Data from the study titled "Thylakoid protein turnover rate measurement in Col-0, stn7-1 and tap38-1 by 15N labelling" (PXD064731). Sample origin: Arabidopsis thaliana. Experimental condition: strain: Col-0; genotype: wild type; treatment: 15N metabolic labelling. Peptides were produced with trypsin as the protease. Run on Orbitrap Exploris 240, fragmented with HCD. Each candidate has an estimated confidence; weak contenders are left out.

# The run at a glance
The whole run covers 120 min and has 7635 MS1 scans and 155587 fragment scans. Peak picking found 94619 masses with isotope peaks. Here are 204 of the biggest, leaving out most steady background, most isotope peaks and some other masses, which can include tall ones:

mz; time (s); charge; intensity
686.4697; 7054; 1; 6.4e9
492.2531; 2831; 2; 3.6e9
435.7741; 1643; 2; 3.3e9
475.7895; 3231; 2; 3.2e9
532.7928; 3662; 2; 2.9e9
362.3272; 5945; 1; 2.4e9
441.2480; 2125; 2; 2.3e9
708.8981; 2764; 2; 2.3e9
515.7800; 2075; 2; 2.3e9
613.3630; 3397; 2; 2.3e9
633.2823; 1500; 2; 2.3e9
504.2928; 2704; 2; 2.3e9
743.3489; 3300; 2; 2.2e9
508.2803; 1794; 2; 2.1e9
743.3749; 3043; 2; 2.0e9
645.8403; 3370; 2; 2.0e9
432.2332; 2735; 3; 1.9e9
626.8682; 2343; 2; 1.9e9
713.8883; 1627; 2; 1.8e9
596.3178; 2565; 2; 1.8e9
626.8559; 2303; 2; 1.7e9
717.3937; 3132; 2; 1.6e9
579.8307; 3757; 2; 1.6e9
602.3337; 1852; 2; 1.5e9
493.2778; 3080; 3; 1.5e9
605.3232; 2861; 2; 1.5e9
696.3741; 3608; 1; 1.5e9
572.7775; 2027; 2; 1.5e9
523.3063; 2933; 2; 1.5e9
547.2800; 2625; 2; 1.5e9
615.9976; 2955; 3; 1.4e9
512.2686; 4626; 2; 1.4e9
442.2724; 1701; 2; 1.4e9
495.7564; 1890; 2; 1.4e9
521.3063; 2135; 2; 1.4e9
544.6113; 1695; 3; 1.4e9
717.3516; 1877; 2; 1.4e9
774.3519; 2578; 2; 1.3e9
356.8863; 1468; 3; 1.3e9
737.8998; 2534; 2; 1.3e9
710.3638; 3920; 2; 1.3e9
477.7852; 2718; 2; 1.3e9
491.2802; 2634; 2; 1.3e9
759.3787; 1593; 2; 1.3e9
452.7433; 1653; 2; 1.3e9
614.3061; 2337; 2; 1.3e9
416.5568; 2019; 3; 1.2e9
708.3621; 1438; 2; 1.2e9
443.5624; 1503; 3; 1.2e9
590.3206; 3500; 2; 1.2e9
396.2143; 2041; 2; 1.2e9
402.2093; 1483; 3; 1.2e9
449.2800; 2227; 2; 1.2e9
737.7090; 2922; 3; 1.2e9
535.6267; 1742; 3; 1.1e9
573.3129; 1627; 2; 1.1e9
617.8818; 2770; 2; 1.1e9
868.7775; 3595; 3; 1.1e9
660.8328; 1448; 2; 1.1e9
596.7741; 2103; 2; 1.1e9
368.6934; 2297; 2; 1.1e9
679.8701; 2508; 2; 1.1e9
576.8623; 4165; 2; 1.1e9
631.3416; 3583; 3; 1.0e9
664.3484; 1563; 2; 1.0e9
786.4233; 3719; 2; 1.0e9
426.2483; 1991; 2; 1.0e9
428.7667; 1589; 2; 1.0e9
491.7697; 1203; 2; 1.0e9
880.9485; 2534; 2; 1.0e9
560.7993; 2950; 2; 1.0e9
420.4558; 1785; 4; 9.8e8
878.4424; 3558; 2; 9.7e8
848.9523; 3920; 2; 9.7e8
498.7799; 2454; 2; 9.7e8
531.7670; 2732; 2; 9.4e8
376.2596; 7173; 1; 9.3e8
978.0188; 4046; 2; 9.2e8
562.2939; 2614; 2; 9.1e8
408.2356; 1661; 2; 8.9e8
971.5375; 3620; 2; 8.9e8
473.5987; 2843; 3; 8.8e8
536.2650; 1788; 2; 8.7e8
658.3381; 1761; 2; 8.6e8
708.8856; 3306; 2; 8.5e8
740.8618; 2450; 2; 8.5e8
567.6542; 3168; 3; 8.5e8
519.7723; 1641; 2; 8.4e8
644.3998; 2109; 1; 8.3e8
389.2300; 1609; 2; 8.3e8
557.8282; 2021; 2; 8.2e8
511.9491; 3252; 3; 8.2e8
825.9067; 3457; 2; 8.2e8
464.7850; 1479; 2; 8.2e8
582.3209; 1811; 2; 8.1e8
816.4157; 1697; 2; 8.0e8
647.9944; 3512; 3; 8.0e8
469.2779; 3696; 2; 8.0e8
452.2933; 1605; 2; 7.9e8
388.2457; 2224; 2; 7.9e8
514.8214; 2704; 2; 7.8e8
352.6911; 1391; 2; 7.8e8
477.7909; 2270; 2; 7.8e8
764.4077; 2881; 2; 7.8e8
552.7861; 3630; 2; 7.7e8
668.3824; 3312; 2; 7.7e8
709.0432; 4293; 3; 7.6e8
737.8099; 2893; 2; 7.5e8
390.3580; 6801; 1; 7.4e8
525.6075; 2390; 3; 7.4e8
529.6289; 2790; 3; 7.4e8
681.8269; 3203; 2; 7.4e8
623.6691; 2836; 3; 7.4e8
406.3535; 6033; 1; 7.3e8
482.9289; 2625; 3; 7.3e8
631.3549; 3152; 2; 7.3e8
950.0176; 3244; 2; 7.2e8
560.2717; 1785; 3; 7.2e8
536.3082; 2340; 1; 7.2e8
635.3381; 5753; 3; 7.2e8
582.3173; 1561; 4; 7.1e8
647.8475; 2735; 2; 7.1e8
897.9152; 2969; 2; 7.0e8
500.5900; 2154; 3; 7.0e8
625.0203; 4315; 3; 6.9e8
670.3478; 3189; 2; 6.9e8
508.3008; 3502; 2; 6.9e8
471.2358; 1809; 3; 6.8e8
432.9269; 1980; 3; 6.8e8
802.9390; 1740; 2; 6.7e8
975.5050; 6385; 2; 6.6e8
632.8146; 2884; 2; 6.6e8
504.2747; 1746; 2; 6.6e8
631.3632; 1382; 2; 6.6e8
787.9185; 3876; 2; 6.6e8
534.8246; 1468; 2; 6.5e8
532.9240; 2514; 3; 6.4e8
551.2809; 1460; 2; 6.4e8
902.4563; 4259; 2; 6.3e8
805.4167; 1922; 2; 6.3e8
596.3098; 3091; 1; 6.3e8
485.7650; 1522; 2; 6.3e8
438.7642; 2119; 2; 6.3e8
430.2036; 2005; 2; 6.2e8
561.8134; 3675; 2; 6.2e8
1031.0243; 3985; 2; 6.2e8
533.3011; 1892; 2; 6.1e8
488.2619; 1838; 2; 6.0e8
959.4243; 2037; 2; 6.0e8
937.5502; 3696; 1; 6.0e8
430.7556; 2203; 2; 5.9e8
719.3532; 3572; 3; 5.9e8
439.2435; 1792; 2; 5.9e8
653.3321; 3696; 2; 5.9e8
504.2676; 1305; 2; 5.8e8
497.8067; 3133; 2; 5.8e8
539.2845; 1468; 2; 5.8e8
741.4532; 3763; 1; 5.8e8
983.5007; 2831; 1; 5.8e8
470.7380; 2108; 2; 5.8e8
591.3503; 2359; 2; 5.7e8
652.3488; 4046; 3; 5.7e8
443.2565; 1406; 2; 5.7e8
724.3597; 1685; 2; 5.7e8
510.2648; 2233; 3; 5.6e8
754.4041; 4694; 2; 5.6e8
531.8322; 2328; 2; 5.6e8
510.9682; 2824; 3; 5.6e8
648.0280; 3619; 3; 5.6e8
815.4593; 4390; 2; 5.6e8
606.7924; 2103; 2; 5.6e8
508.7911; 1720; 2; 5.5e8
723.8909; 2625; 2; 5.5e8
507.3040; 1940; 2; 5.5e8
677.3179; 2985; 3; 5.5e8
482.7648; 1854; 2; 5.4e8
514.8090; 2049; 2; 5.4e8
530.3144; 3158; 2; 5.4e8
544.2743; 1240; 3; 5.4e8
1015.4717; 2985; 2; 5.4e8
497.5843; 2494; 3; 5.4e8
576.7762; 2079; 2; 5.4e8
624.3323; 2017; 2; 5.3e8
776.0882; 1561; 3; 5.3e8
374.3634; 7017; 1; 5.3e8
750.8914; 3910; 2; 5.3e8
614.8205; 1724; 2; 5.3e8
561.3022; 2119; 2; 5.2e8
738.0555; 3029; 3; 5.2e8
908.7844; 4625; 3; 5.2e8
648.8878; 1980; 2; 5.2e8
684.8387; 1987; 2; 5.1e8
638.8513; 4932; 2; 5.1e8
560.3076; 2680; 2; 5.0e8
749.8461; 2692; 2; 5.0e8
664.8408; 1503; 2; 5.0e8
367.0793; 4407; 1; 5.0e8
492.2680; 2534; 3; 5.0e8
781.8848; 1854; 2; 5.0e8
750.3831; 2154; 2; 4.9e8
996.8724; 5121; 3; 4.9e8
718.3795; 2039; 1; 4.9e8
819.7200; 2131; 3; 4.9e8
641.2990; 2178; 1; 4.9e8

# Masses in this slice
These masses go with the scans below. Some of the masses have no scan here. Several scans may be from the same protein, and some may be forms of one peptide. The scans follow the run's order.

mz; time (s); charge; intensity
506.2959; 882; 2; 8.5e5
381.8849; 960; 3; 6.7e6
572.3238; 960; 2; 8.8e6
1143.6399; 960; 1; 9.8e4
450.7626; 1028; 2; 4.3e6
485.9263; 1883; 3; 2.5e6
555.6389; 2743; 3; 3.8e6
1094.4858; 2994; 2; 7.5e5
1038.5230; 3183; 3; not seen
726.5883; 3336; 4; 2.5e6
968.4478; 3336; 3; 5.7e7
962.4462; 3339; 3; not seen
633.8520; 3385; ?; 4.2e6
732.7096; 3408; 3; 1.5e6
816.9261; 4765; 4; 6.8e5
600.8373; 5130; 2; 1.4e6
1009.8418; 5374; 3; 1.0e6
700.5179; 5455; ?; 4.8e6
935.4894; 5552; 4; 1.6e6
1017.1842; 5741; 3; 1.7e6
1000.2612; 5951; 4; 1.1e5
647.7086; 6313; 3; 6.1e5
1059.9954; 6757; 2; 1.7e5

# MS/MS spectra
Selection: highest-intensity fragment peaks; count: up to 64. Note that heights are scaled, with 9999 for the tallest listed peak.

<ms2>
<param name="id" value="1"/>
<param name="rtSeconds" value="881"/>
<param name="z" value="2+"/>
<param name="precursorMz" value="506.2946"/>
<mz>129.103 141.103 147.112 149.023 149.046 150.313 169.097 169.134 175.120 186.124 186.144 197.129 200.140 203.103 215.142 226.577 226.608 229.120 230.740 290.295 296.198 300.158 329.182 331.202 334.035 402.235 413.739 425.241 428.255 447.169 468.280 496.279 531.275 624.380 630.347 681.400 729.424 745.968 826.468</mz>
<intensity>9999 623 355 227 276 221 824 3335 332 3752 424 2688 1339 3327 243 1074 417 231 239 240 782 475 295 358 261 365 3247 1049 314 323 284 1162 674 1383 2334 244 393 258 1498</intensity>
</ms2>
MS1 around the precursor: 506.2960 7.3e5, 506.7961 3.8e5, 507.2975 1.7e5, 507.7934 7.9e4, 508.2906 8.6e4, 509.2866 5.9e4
Top hit: GKPVVEAKPS - 99%
From: Uncharacterized protein (AXX17_At1g22560, A0A178W2X9)
Peak assignments: {"b2-NH3": 169.097, "b2": 186.124, "y2": 203.103, "PVV internal": 296.198, "VEA internal": 300.158, "EAK internal": 329.182, "y3": 331.202, "y4": 402.235, "y8++": 413.739, "PVVE internal": 425.241, "VEAK internal": 428.255, "PVVEA internal": 496.279, "y5": 531.275, "y6": 630.347, "b7": 681.400, "y7": 729.424, "y8": 826.468}

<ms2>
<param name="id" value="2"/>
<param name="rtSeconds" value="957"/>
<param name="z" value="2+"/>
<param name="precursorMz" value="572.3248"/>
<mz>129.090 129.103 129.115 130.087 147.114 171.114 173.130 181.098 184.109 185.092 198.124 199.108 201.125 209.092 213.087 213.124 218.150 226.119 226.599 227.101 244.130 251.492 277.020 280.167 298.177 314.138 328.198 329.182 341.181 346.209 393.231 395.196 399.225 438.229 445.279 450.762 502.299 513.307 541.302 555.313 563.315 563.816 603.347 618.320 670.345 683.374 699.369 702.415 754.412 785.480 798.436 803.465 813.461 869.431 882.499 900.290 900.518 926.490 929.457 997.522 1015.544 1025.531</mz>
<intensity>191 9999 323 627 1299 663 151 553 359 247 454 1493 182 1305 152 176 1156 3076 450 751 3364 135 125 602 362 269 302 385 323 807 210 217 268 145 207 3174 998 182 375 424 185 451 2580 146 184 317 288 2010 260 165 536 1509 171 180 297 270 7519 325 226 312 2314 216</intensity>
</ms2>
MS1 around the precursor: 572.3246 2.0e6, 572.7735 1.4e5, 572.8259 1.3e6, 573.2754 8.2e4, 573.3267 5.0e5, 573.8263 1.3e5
Top hit: KDPTVTGVQAK - 99%
From: Uncharacterized protein (AXX17_At1g22560, A0A178W2X9)
Peak assignments: {"y1-H2O": 129.103, "y1-NH3": 130.087, "y1": 147.114, "PT-CO internal": 171.114, "PT-H2O internal": 181.098, "DP-CO internal": 185.092, "PT internal": 199.108, "y2-NH3": 201.125, "DP internal": 213.087, "y2": 218.150, "b2-H2O": 226.119, "b2-NH3": 227.101, "b2": 244.130, "PTV-H2O internal": 280.167, "PTV internal": 298.177, "y3-H2O": 328.198, "y3-NH3": 329.182, "b3": 341.181, "y3": 346.209, "y8-H2O++": 393.231, "PTVT internal": 399.225, "y4": 445.279, "y9++": 450.762, "y5": 502.299, "a5": 513.307, "b5": 541.302, "PTVTGV internal": 555.313, "p-H2O++": 563.315, "p-NH3++": 563.816, "y6": 603.347, "b7": 699.369, "y7": 702.415, "b8": 798.436, "y8": 803.465, "y9-H2O": 882.499, "y9": 900.518, "b9": 926.490, "y10": 1015.544}

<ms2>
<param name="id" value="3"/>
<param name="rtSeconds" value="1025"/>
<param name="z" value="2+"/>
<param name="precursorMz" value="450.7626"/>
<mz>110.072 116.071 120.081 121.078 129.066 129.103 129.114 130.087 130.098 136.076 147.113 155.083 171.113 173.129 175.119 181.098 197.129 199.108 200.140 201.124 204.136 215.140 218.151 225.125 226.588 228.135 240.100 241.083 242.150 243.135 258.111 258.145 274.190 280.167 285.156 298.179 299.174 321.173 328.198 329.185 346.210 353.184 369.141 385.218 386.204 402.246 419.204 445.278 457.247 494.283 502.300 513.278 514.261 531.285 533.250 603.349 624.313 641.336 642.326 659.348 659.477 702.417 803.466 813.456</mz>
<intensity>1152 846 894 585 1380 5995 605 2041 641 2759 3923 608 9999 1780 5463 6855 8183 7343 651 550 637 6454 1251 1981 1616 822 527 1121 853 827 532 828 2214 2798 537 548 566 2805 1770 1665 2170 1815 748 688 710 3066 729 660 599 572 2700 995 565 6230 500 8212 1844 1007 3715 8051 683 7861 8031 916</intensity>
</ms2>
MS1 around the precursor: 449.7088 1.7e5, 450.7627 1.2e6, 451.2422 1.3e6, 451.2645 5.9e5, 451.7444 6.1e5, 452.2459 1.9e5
Relative to scan 2, the neutral mass is about 243.12 Da lighter. Recurring here: scan 2's y1, y2, y3, y4, y5, y6, y7 and y8. Moved by the same mass: scan 2's b5 to 298.179 (b3 here).
Top hit: PTVTGVQAK - 99%
From: Uncharacterized protein (AXX17_At1g22560, A0A178W2X9)
Peak assignments: {"y1-H2O": 129.103, "y1-NH3": 130.087, "y1": 147.113, "a2": 171.113, "b2-H2O": 181.098, "b2": 199.108, "y2-H2O": 200.140, "y2-NH3": 201.124, "y2": 218.151, "VQ internal": 228.135, "VTG internal": 258.145, "b3-H2O": 280.167, "GVQ internal": 285.156, "b3": 298.179, "VQA internal": 299.174, "y3-H2O": 328.198, "y3-NH3": 329.185, "y3": 346.210, "TGVQ internal": 386.204, "y4": 445.278, "y5": 502.300, "y6": 603.349, "y7": 702.417, "y8": 803.466}

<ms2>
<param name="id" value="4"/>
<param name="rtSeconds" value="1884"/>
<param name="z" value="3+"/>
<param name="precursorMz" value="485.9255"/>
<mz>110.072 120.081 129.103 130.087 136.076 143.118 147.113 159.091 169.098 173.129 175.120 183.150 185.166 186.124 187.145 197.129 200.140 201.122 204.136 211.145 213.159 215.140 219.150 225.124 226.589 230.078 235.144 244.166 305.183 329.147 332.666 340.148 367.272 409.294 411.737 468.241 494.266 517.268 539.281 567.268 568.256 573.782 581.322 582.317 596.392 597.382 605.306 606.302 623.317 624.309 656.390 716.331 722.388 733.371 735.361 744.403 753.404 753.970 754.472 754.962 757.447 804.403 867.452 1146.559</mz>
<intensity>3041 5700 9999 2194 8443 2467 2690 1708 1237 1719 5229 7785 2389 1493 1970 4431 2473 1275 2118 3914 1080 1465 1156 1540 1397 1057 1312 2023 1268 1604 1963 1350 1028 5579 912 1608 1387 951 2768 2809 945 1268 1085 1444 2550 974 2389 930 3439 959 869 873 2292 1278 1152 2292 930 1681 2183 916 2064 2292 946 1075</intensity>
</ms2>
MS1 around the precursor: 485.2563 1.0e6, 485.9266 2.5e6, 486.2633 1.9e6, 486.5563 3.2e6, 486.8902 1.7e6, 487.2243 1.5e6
Top hit: PLVNDLAQHYTGK - 99%
From: Thioredoxin M2, chloroplastic (TRXM2, Q9SEU8)
Peak assignments: {"imm(H)": 110.072, "y1-H2O": 129.103, "y1-NH3": 130.087, "imm(Y)": 136.076, "y1": 147.113, "a2": 183.150, "y2-H2O": 186.124, "y2": 204.136, "b2": 211.145, "y3": 305.183, "VND internal": 329.147, "b5": 539.281, "y10++": 573.782, "y5": 605.306, "y11++": 623.317, "y6": 733.371, "y7": 804.403, "y10": 1146.559}

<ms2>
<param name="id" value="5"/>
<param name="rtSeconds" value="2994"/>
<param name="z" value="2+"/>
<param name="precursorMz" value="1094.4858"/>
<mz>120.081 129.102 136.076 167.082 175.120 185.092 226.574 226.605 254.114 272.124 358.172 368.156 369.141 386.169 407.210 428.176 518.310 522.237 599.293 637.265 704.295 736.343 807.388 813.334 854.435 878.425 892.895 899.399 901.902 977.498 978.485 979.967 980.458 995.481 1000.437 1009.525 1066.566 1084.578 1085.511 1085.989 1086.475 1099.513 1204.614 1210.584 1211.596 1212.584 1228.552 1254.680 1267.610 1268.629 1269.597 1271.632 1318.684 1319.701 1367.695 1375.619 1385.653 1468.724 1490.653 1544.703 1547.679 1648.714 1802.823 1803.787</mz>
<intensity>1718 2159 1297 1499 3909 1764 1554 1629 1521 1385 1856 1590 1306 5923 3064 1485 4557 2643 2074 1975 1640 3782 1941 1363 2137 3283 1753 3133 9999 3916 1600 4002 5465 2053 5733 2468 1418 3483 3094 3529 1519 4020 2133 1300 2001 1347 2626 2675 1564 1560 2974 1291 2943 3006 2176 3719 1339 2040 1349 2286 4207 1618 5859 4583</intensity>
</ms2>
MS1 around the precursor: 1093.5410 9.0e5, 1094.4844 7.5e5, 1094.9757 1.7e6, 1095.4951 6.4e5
Top hit: PSSNPGTGDFEVTYVDDTMR - 99%
From: Plastid-lipid-associated protein 6, chloroplastic (PAP6, Q9LW57)
Peak assignments: {"imm(F)": 120.081, "imm(Y)": 136.076, "b2-H2O": 167.082, "y1": 175.120, "b2": 185.092, "b3-H2O": 254.114, "b3": 272.124, "a4": 358.172, "b4-H2O": 368.156, "b4-NH3": 369.141, "b4": 386.169, "y3": 407.210, "y4": 522.237, "y5": 637.265, "y6": 736.343, "b9": 813.334, "y16-H2O++": 892.895, "y7": 899.399, "y16++": 901.902, "y8": 1000.437, "y9": 1099.513, "y10": 1228.552, "y11": 1375.619, "y12": 1490.653, "y13": 1547.679, "y14": 1648.714, "y16": 1802.823}

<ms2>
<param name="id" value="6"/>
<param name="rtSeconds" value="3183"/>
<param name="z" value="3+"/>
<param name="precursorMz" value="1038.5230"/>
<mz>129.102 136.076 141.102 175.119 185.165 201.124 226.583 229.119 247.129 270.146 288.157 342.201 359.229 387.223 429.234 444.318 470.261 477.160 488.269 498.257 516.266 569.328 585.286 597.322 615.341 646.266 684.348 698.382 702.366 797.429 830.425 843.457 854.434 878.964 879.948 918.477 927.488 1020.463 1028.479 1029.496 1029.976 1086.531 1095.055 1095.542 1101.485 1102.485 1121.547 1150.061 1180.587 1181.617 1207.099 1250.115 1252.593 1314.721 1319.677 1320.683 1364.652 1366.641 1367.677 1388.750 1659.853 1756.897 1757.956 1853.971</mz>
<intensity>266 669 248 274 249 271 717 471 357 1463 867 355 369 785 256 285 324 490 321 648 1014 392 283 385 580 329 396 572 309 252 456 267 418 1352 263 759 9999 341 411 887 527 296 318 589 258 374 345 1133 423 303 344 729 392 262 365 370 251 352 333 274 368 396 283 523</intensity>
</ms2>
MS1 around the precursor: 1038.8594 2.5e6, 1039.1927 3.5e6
Top hit: SSLVEVSIGGESDPPPSSSGSGGDDKQIALLK - 90%
From: Plastid-lipid-associated protein 6, chloroplastic (PAP6, Q9LW57)
Peak assignments: {"y1-H2O": 129.102, "SL internal": 201.124, "VE internal": 229.119, "b3-H2O": 270.146, "b3": 288.157, "LVE internal": 342.201, "a4": 359.229, "b4": 387.223, "SLVE internal": 429.234, "y4": 444.318, "a5": 488.269, "b5-H2O": 498.257, "b5": 516.266, "b6-H2O": 597.322, "b6": 615.341, "b7-H2O": 684.348, "b7": 702.366, "b8-H2O": 797.429, "y17++": 830.425, "y18++": 878.964, "y19-H2O++": 918.477, "y19++": 927.488, "y23++": 1121.547, "y24++": 1150.061, "y26++": 1250.115, "y14": 1388.750, "y17": 1659.853, "y18": 1756.897, "y19": 1853.971}

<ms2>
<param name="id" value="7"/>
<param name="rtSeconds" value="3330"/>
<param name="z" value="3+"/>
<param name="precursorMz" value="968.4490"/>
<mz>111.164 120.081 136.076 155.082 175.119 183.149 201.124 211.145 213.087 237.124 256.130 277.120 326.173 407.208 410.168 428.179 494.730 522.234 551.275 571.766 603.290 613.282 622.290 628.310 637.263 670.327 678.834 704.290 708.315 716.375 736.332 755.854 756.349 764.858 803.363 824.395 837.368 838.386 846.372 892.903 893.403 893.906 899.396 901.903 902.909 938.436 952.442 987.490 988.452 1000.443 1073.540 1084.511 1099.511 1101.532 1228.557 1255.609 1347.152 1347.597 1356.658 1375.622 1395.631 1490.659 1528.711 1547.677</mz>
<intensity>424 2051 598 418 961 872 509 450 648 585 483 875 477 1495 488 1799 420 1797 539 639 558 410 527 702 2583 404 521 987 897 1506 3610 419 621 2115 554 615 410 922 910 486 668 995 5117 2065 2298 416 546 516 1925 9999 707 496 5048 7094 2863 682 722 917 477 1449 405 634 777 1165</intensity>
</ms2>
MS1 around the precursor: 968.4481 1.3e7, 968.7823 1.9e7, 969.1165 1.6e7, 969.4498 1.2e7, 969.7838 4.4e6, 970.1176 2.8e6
Relative to scan 5, the neutral mass is about 715.37 Da heavier. Shared peaks include scan 5's y7, y8, y9, y10, y11, y12, y13 and y16++. Shifted by that mass: that scan's b3 to 987.490 (b9 here), b4 to 1101.532 (b10 here), b9 to 1528.711 (b15 here).
Top hit: LPDSFRPSSNPGTGDFEVTYVDDTMR - 99%
From: Plastid-lipid-associated protein 6, chloroplastic (PAP6, Q9LW57)
Peak assignments: {"imm(F)": 120.081, "imm(Y)": 136.076, "PG internal": 155.082, "y1": 175.119, "a2": 183.149, "VT internal": 201.124, "b2": 211.145, "PD internal": 213.087, "PGT internal": 256.130, "FE internal": 277.120, "b3": 326.173, "y3": 407.208, "PGTGD internal": 428.179, "y4": 522.234, "b10++": 551.275, "PDSFR internal": 603.290, "b12++": 628.310, "y5": 637.263, "b13-NH3++": 670.327, "b13++": 678.834, "b6": 716.375, "y6": 736.332, "b15-H2O++": 755.854, "b15-NH3++": 756.349, "b15++": 764.858, "b16++": 838.386, "y16-H2O++": 892.903, "y16-H2O++ isotope": 893.403, "b17-H2O++": 893.906, "y7": 899.396, "y16++": 901.903, "b17++": 902.909, "b18++": 952.442, "b9": 987.490, "y8": 1000.443, "a10": 1073.540, "b20++": 1084.511, "y9": 1099.511, "b10": 1101.532, "y10": 1228.557, "b12": 1255.609, "b13": 1356.658, "y11": 1375.622, "y25++": 1395.631, "y12": 1490.659, "b15": 1528.711, "y13": 1547.677}

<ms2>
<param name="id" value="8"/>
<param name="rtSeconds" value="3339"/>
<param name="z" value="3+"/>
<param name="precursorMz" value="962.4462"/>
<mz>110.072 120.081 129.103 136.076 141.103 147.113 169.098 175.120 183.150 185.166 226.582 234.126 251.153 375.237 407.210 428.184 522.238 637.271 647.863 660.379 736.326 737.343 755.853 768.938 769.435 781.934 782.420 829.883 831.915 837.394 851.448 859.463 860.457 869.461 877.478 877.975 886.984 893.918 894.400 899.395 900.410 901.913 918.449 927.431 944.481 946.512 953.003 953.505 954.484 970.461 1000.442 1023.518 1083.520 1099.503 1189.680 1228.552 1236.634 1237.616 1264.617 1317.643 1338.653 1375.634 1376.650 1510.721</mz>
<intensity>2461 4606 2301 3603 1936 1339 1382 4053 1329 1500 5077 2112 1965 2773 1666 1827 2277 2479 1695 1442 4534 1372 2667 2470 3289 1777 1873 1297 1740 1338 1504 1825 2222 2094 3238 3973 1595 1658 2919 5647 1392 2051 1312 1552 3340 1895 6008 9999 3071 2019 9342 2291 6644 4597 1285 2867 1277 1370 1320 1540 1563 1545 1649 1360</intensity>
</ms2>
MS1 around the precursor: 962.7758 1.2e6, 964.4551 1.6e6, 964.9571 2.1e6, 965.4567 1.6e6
Relative to scan 7, the neutral mass is about 18.01 Da lighter. Recurring here: scan 7's y5, y6, y7, y8, y9, y10, y11 and y16++. Moved by the same mass, divided by the ion's charge: scan 7's b10 to 1083.520, b12 to 1237.616, b13 to 1338.653, b15 to 1510.721, b15++ to 755.853.
Top hit: LPD(-h2o)SFRPSSNPGTGDFEVTYVDDTMR - 55% / LPDSFRPS(-h2o)SNPGTGDFEVTYVDDTMR - 10% / LPDSFRPSS(-h2o)NPGTGDFEVTYVDDTMR - 10% / LPDS(-h2o)FRPSSNPGTGDFEVTYVDDTMR - 10%
Too few site-determining ions to place the modification firmly.
From: Plastid-lipid-associated protein 6, chloroplastic (PAP6, Q9LW57)
Peak assignments under the best match: {"imm(F)": 120.081, "imm(Y)": 136.076, "y1": 175.120, "a2": 183.150, "y3": 407.210, "y4": 522.238, "y5": 637.271, "y6": 736.326, "b15++": 755.853, "b17++": 893.918, "y7": 899.395, "y16++": 901.913, "y8": 1000.442, "b10": 1083.520, "y9": 1099.503, "y10": 1228.552, "b12": 1237.616, "b13": 1338.653, "y11": 1375.634, "y11 isotope": 1376.650, "b15": 1510.721}

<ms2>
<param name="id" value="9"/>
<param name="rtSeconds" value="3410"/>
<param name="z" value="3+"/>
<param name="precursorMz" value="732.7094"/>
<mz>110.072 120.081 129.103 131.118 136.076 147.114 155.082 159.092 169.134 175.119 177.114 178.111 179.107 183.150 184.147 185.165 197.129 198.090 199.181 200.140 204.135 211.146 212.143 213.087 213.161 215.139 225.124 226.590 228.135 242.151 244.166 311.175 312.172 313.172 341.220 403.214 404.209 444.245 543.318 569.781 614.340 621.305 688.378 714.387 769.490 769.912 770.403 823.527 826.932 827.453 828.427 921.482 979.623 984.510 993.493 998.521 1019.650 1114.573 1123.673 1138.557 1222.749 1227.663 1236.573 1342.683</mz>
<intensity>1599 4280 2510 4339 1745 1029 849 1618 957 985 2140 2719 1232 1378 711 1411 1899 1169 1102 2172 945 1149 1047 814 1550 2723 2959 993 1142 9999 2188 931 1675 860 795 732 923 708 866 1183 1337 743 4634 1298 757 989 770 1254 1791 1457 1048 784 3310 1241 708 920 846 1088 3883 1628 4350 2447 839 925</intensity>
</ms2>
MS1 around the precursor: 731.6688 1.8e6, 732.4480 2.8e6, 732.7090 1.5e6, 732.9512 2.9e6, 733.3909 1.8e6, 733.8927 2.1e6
Top hit: ELETAGGPVDLTD(-h2o)DLDKLQGK - 10% / ELETAGGPVDLTDD(-h2o)LDKLQGK - 10% / ELETAGGPVDLTDDLD(-h2o)KLQGK - 10%
Too few site-determining ions to place the modification firmly.
From: Plastid-lipid-associated protein 6, chloroplastic (PAP6, Q9LW57), if the peptide is right
Peak assignments under the best match: {"y1-H2O": 129.103, "y1": 147.114, "y2": 204.135, "a2": 215.139, "b2-H2O": 225.124, "y11++": 614.340, "y14++": 769.912, "y16++": 826.932, "y10": 1114.573, "y11": 1227.663, "y12": 1342.683}

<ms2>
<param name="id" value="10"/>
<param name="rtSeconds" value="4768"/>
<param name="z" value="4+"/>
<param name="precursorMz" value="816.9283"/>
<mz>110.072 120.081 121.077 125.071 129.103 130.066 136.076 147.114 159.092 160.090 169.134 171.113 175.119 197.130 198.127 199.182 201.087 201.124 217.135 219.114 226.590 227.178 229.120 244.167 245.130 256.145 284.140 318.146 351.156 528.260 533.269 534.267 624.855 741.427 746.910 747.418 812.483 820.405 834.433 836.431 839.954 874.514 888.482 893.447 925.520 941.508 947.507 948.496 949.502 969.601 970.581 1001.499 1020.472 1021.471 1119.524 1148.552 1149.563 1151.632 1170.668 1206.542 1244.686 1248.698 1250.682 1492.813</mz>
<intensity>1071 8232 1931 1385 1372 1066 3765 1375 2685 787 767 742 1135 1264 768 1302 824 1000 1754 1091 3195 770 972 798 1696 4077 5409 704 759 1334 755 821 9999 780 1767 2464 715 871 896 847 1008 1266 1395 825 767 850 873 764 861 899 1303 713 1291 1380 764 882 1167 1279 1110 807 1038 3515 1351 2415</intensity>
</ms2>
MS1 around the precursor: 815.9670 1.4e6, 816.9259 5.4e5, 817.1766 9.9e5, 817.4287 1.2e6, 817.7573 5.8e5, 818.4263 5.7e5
Top hit: SKDFDNIAEVELGAPWPFPPLEATATLAHK - 90%
From: Plastid-lipid-associated protein 6, chloroplastic (PAP6, Q9LW57)
Peak assignments: {"imm(H)": 110.072, "imm(F)": 120.081, "y1-H2O": 129.103, "y1": 147.114, "imm(W)": 159.092, "b2-H2O": 198.127, "PWPF internal": 528.260, "y12++": 624.855, "y7": 741.427, "y14++": 746.910, "y14++ isotope": 747.418, "y15++": 839.954, "y16++": 888.482, "y9": 941.508, "b9": 1020.472, "b9 isotope": 1021.471, "b10": 1119.524, "y11": 1151.632, "y12": 1248.698, "y14": 1492.813}

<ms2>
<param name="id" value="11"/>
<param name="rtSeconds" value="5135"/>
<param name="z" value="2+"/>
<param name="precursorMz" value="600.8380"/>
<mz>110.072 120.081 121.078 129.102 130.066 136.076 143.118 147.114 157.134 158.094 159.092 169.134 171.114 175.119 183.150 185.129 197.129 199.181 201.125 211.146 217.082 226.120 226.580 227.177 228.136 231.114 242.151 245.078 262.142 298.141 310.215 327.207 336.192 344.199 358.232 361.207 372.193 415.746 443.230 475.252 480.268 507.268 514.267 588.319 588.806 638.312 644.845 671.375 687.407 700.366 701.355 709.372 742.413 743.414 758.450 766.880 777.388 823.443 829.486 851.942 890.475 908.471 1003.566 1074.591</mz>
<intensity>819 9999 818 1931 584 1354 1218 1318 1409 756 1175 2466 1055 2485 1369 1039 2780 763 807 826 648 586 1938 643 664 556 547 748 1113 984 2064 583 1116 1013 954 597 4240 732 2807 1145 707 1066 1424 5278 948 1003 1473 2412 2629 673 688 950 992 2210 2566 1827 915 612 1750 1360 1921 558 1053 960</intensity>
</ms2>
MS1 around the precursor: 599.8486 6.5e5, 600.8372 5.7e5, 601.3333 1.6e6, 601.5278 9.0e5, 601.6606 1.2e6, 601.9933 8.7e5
Top hit: (pyro)-QFLAAVLNVDK - 99%
From: Protein STRICTOSIDINE SYNTHASE-LIKE 10 (SSL10, Q4V3D9)
Peak assignments: {"imm(F)": 120.081, "y1-H2O": 129.102, "y1": 147.114, "a2": 231.114, "AAV internal": 242.151, "y2": 262.142, "VLN internal": 327.207, "y3": 361.207, "b3": 372.193, "b4": 443.230, "y4": 475.252, "b5": 514.267, "y6": 687.407, "y7": 758.450, "b8-NH3": 823.443, "y8": 829.486}

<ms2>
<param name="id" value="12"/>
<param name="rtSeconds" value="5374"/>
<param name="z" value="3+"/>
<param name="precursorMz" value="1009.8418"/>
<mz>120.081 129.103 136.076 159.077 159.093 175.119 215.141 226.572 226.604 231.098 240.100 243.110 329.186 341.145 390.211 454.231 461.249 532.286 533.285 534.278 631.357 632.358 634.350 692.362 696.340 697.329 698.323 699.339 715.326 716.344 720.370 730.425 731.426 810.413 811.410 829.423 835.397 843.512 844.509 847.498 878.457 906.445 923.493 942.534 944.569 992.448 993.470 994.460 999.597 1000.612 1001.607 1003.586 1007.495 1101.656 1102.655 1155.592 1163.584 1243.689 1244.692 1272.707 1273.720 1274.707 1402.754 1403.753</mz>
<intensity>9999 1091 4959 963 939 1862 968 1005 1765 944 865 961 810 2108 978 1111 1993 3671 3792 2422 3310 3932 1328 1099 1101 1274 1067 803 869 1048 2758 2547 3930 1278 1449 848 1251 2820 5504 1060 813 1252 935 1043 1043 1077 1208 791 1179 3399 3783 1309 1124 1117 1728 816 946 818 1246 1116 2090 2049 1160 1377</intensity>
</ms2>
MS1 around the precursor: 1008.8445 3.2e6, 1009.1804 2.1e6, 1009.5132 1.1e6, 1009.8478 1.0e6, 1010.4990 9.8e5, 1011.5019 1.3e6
Top hit: EQTLN(deam)QLLTEM(ox)DGFDSSSAVIVLGATNR at M+1 - 40% / EQTLNQLLTEM(ox)DGFDSSSAVIVLGATNR at M+2 - 35% / EQTLNQ(deam)LLTEM(ox)DGFDSSSAVIVLGATNR at M+1 - 10%
Either deamidation, or the instrument picked a heavier isotope.
From: ATP-dependent zinc metalloprotease FTSH 9, chloroplastic (FTSH9, Q9FIM2)
Peak assignments under the best match: {"imm(F)": 120.081, "y1": 175.119, "b2-H2O": 240.100, "b3-H2O": 341.145, "y3": 390.211, "b4-H2O": 454.231, "y4": 461.249, "y6": 631.357, "y6 isotope": 632.358, "b6-H2O": 697.329, "b6": 715.326, "y7": 730.425, "y7 isotope": 731.426, "b7-H2O": 810.413, "b7-H2O isotope": 811.410, "y8": 843.512, "y8 isotope": 844.509, "b8-H2O": 923.493, "y13": 1274.707}

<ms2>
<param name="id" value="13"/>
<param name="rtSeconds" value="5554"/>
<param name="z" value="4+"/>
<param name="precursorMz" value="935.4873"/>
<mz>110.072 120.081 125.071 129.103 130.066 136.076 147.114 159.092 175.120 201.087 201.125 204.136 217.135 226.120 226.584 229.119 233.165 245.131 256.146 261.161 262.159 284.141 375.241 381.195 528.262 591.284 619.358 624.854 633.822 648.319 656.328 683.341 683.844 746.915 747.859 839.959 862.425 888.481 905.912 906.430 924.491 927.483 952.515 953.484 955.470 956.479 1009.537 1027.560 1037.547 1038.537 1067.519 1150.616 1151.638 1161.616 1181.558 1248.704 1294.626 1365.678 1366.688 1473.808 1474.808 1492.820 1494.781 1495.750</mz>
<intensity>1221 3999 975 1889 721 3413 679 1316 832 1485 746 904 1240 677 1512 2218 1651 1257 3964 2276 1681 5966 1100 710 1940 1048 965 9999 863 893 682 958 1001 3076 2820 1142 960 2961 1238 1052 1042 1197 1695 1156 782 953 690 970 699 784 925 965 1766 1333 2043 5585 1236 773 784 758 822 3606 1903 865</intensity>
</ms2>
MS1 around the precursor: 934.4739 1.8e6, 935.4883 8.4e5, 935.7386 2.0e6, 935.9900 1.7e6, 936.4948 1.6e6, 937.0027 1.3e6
Against scan 10, this peptide measures about 474.24 Da heavier. The peaks in common include that scan's y1, y11, y12, y12++, y14, y14++, y15++ and y16++.
Top hit: IDVFSKDFDNIAEVELGAPWPFPPLEATATLAHK - 90%
From: Plastid-lipid-associated protein 6, chloroplastic (PAP6, Q9LW57)
Peak assignments: {"imm(H)": 110.072, "imm(F)": 120.081, "y1-H2O": 129.103, "y1": 147.114, "imm(W)": 159.092, "AE internal": 201.087, "a2": 201.125, "PF-CO internal": 217.135, "GAP internal": 226.120, "b2": 229.119, "PF internal": 245.131, "PW-CO internal": 256.146, "PW internal": 284.141, "PWP internal": 381.195, "PWPF internal": 528.262, "b10++": 591.284, "y12++": 624.854, "b12++": 683.341, "b12++ isotope": 683.844, "y14++": 746.915, "b13++": 747.859, "y15++": 839.959, "y16++": 888.481, "y9-NH3": 924.491, "y18++": 952.515, "b9": 1067.519, "y11": 1151.638, "b10": 1181.558, "y12": 1248.704, "b11": 1294.626, "b12": 1365.678, "b12 isotope": 1366.688, "y14-H2O": 1474.808, "y14": 1492.820}

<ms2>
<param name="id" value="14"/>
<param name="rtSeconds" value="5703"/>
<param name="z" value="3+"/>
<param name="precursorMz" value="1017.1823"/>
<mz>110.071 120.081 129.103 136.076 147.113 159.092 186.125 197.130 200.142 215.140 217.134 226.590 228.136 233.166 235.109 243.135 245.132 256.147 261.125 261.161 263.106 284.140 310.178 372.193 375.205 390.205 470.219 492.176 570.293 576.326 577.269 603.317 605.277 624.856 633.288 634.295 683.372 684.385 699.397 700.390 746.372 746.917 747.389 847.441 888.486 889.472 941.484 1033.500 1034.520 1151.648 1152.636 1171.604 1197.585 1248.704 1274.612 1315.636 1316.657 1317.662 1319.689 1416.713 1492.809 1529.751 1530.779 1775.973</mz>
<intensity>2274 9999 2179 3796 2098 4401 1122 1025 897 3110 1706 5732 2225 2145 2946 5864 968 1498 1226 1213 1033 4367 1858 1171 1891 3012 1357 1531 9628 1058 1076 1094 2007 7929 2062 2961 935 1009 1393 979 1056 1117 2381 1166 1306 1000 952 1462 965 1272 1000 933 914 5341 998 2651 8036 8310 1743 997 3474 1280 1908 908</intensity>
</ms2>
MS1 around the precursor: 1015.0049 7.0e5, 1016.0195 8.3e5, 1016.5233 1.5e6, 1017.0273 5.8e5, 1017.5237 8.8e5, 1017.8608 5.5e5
Relative to scan 10, the neutral mass is about 215.16 Da lighter. Recurring here: scan 10's y1, y11, y12, y12++, y14, y14++ and y16++.
Top hit: DFDNIAEVELGAPWPFPPLEATATLAHK - 90%
From: Plastid-lipid-associated protein 6, chloroplastic (PAP6, Q9LW57)
Peak assignments: {"imm(H)": 110.071, "imm(F)": 120.081, "y1-H2O": 129.103, "y1": 147.113, "imm(W)": 159.092, "a2": 235.109, "b2": 263.106, "b4": 492.176, "y11++": 576.326, "y12++": 624.856, "y14++": 746.917, "y16++": 888.486, "y11": 1151.648, "y12": 1248.704, "b12": 1274.612, "y14": 1492.809, "y16": 1775.973}

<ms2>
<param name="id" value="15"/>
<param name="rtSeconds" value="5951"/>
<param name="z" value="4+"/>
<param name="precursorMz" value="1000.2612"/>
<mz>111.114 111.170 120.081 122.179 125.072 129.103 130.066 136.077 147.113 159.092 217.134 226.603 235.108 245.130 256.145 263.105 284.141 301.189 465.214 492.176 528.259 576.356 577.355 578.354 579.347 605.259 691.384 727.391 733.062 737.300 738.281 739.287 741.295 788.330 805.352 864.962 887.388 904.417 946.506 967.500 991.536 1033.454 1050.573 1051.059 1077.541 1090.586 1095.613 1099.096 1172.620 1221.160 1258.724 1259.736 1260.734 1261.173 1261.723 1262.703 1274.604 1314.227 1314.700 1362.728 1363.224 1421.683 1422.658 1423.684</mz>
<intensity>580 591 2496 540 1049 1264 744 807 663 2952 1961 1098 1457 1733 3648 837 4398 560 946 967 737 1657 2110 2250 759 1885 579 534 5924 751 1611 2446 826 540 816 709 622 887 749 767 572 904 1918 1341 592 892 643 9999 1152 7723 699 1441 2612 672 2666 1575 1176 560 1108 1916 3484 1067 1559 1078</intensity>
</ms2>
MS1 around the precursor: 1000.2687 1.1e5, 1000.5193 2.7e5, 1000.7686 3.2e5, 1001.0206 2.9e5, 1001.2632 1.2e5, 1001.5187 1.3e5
Compared with scan 14, the neutral mass is about 948.49 Da heavier. The peaks in common include that scan's b2, b4, b12 and y1. Moved by the same mass, divided by the ion's charge: that scan's y11++ to 1050.573 (y19++ here), y12++ to 1099.096 (y20++ here), y14++ to 1221.160 (y22++ here), y16++ to 1362.728 (y24++ here).
Top hit: DFDNIAEVELGAPWPFPPLEATATLAHKFELLGTC(cam)K - 90%
From: Plastid-lipid-associated protein 6, chloroplastic (PAP6, Q9LW57)
Peak assignments: {"imm(F)": 120.081, "y1-H2O": 129.103, "y1": 147.113, "imm(W)": 159.092, "PF-CO internal": 217.134, "a2": 235.108, "PF internal": 245.130, "PW-CO internal": 256.145, "b2": 263.105, "PW internal": 284.141, "y4": 465.214, "b4": 492.176, "b5": 605.259, "y6": 691.384, "y20+++": 733.062, "b7-NH3": 788.330, "b7": 805.352, "b8-NH3": 887.388, "b8": 904.417, "y8": 967.500, "b9": 1033.454, "y19++": 1050.573, "y20-NH3++": 1090.586, "y9": 1095.613, "y20++": 1099.096, "y21++": 1172.620, "y22++": 1221.160, "b12": 1274.604, "y24++": 1362.728, "y24++ isotope": 1363.224}

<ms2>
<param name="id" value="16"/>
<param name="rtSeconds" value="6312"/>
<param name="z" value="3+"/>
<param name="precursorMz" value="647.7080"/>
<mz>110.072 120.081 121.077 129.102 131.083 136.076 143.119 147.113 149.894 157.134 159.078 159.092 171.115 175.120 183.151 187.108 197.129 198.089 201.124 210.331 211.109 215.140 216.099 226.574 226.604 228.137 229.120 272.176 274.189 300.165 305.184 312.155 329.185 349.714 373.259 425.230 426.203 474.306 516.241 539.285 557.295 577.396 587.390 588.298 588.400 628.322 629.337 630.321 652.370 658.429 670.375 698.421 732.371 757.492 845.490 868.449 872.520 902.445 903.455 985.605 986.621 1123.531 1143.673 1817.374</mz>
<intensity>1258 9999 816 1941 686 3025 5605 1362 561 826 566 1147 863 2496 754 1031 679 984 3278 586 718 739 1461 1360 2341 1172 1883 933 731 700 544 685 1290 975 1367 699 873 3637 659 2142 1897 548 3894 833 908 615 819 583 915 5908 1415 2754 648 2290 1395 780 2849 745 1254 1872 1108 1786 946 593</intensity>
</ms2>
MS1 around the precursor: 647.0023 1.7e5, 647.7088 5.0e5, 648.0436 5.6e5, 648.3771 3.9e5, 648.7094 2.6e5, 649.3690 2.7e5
Top hit: EVTNLLQSALDVALTVVR - 99%
From: ATP-dependent zinc metalloprotease FTSH 9, chloroplastic (FTSH9, Q9FIM2)
Peak assignments: {"SA-CO internal": 131.083, "VA-CO internal": 143.119, "SA internal": 159.078, "VA internal": 171.115, "y1": 175.120, "LT-H2O internal": 197.129, "TN-H2O internal": 198.089, "a2": 201.124, "b2-H2O": 211.109, "LT internal": 215.140, "TN internal": 216.099, "NL internal": 228.137, "b2": 229.120, "y2": 274.189, "b3-H2O": 312.155, "TNL internal": 329.185, "y3": 373.259, "b4-H2O": 426.203, "y4": 474.306, "b5-H2O": 539.285, "b5": 557.295, "y5": 587.390, "b6-H2O": 652.370, "y6": 658.429, "b6": 670.375, "y7": 757.492, "b8-NH3": 868.449, "y8": 872.520, "y9": 985.605, "y11": 1143.673}

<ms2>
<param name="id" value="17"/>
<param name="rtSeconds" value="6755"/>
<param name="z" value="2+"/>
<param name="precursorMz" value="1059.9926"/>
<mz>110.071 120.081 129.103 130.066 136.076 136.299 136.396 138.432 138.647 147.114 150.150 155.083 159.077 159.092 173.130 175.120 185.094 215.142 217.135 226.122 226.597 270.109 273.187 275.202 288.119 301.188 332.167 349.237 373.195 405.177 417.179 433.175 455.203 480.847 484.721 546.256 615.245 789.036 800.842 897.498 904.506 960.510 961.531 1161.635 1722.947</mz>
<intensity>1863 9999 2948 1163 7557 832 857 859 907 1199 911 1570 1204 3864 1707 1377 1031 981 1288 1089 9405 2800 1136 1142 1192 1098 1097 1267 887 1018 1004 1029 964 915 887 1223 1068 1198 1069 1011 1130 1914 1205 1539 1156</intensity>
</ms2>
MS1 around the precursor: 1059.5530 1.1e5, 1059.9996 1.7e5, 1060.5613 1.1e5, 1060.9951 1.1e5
Top hit: unknown

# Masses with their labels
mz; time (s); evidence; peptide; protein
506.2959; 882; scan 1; GKPVVEAKPS; Uncharacterized protein (A0A178W2X9)
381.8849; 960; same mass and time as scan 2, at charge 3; KDPTVTGVQAK; Uncharacterized protein (A0A178W2X9)
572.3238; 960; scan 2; KDPTVTGVQAK; Uncharacterized protein (A0A178W2X9)
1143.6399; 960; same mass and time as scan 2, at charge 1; KDPTVTGVQAK; Uncharacterized protein (A0A178W2X9)
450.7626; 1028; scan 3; PTVTGVQAK; Uncharacterized protein (A0A178W2X9)
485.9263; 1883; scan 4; PLVNDLAQHYTGK; TRXM2
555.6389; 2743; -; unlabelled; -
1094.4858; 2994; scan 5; PSSNPGTGDFEVTYVDDTMR; PAP6
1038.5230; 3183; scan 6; SSLVEVSIGGESDPPPSSSGSGGDDKQIALLK; PAP6
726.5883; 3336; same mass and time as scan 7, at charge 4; LPDSFRPSSNPGTGDFEVTYVDDTMR; PAP6
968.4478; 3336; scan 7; LPDSFRPSSNPGTGDFEVTYVDDTMR; PAP6
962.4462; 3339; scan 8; LPD(-h2o)SFRPSSNPGTGDFEVTYVDDTMR (site uncertain); PAP6
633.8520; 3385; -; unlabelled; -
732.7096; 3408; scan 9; ELETAGGPVDLTD(-h2o)DLDKLQGK (only a guess); PAP6, if the peptide is right
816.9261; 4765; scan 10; SKDFDNIAEVELGAPWPFPPLEATATLAHK; PAP6
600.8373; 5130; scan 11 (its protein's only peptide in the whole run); (pyro)-QFLAAVLNVDK; SSL10 (rests on one peptide)
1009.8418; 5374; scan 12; EQTLN(deam)QLLTEM(ox)DGFDSSSAVIVLGATNR at M+1 (uncertain); FTSH9
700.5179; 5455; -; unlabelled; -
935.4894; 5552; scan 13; IDVFSKDFDNIAEVELGAPWPFPPLEATATLAHK; PAP6
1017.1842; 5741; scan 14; DFDNIAEVELGAPWPFPPLEATATLAHK; PAP6
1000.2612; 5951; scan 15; DFDNIAEVELGAPWPFPPLEATATLAHKFELLGTC(cam)K; PAP6
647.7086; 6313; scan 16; EVTNLLQSALDVALTVVR; FTSH9
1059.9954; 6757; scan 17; unlabelled; -

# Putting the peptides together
- Scans 1, 2 and 3: 3 peptides of Uncharacterized protein (AXX17_At1g22560, A0A178W2X9). These scans cover residues 80-90 and 112-121 of its 126 residues.
- Scans 5, 6, 7, 8, 10, 13, 14 and 15: 7 peptides of Plastid-lipid-associated protein 6, chloroplastic (PAP6, Q9LW57). These scans cover residues 57-88, 176-217 and 244-269 of its 284 residues. Scan 9 may belong here too.
- Scans 12 and 16: 2 peptides of ATP-dependent zinc metalloprotease FTSH 9, chloroplastic (FTSH9, Q9FIM2). These scans cover residues 450-477 and 733-750 of its 806 residues.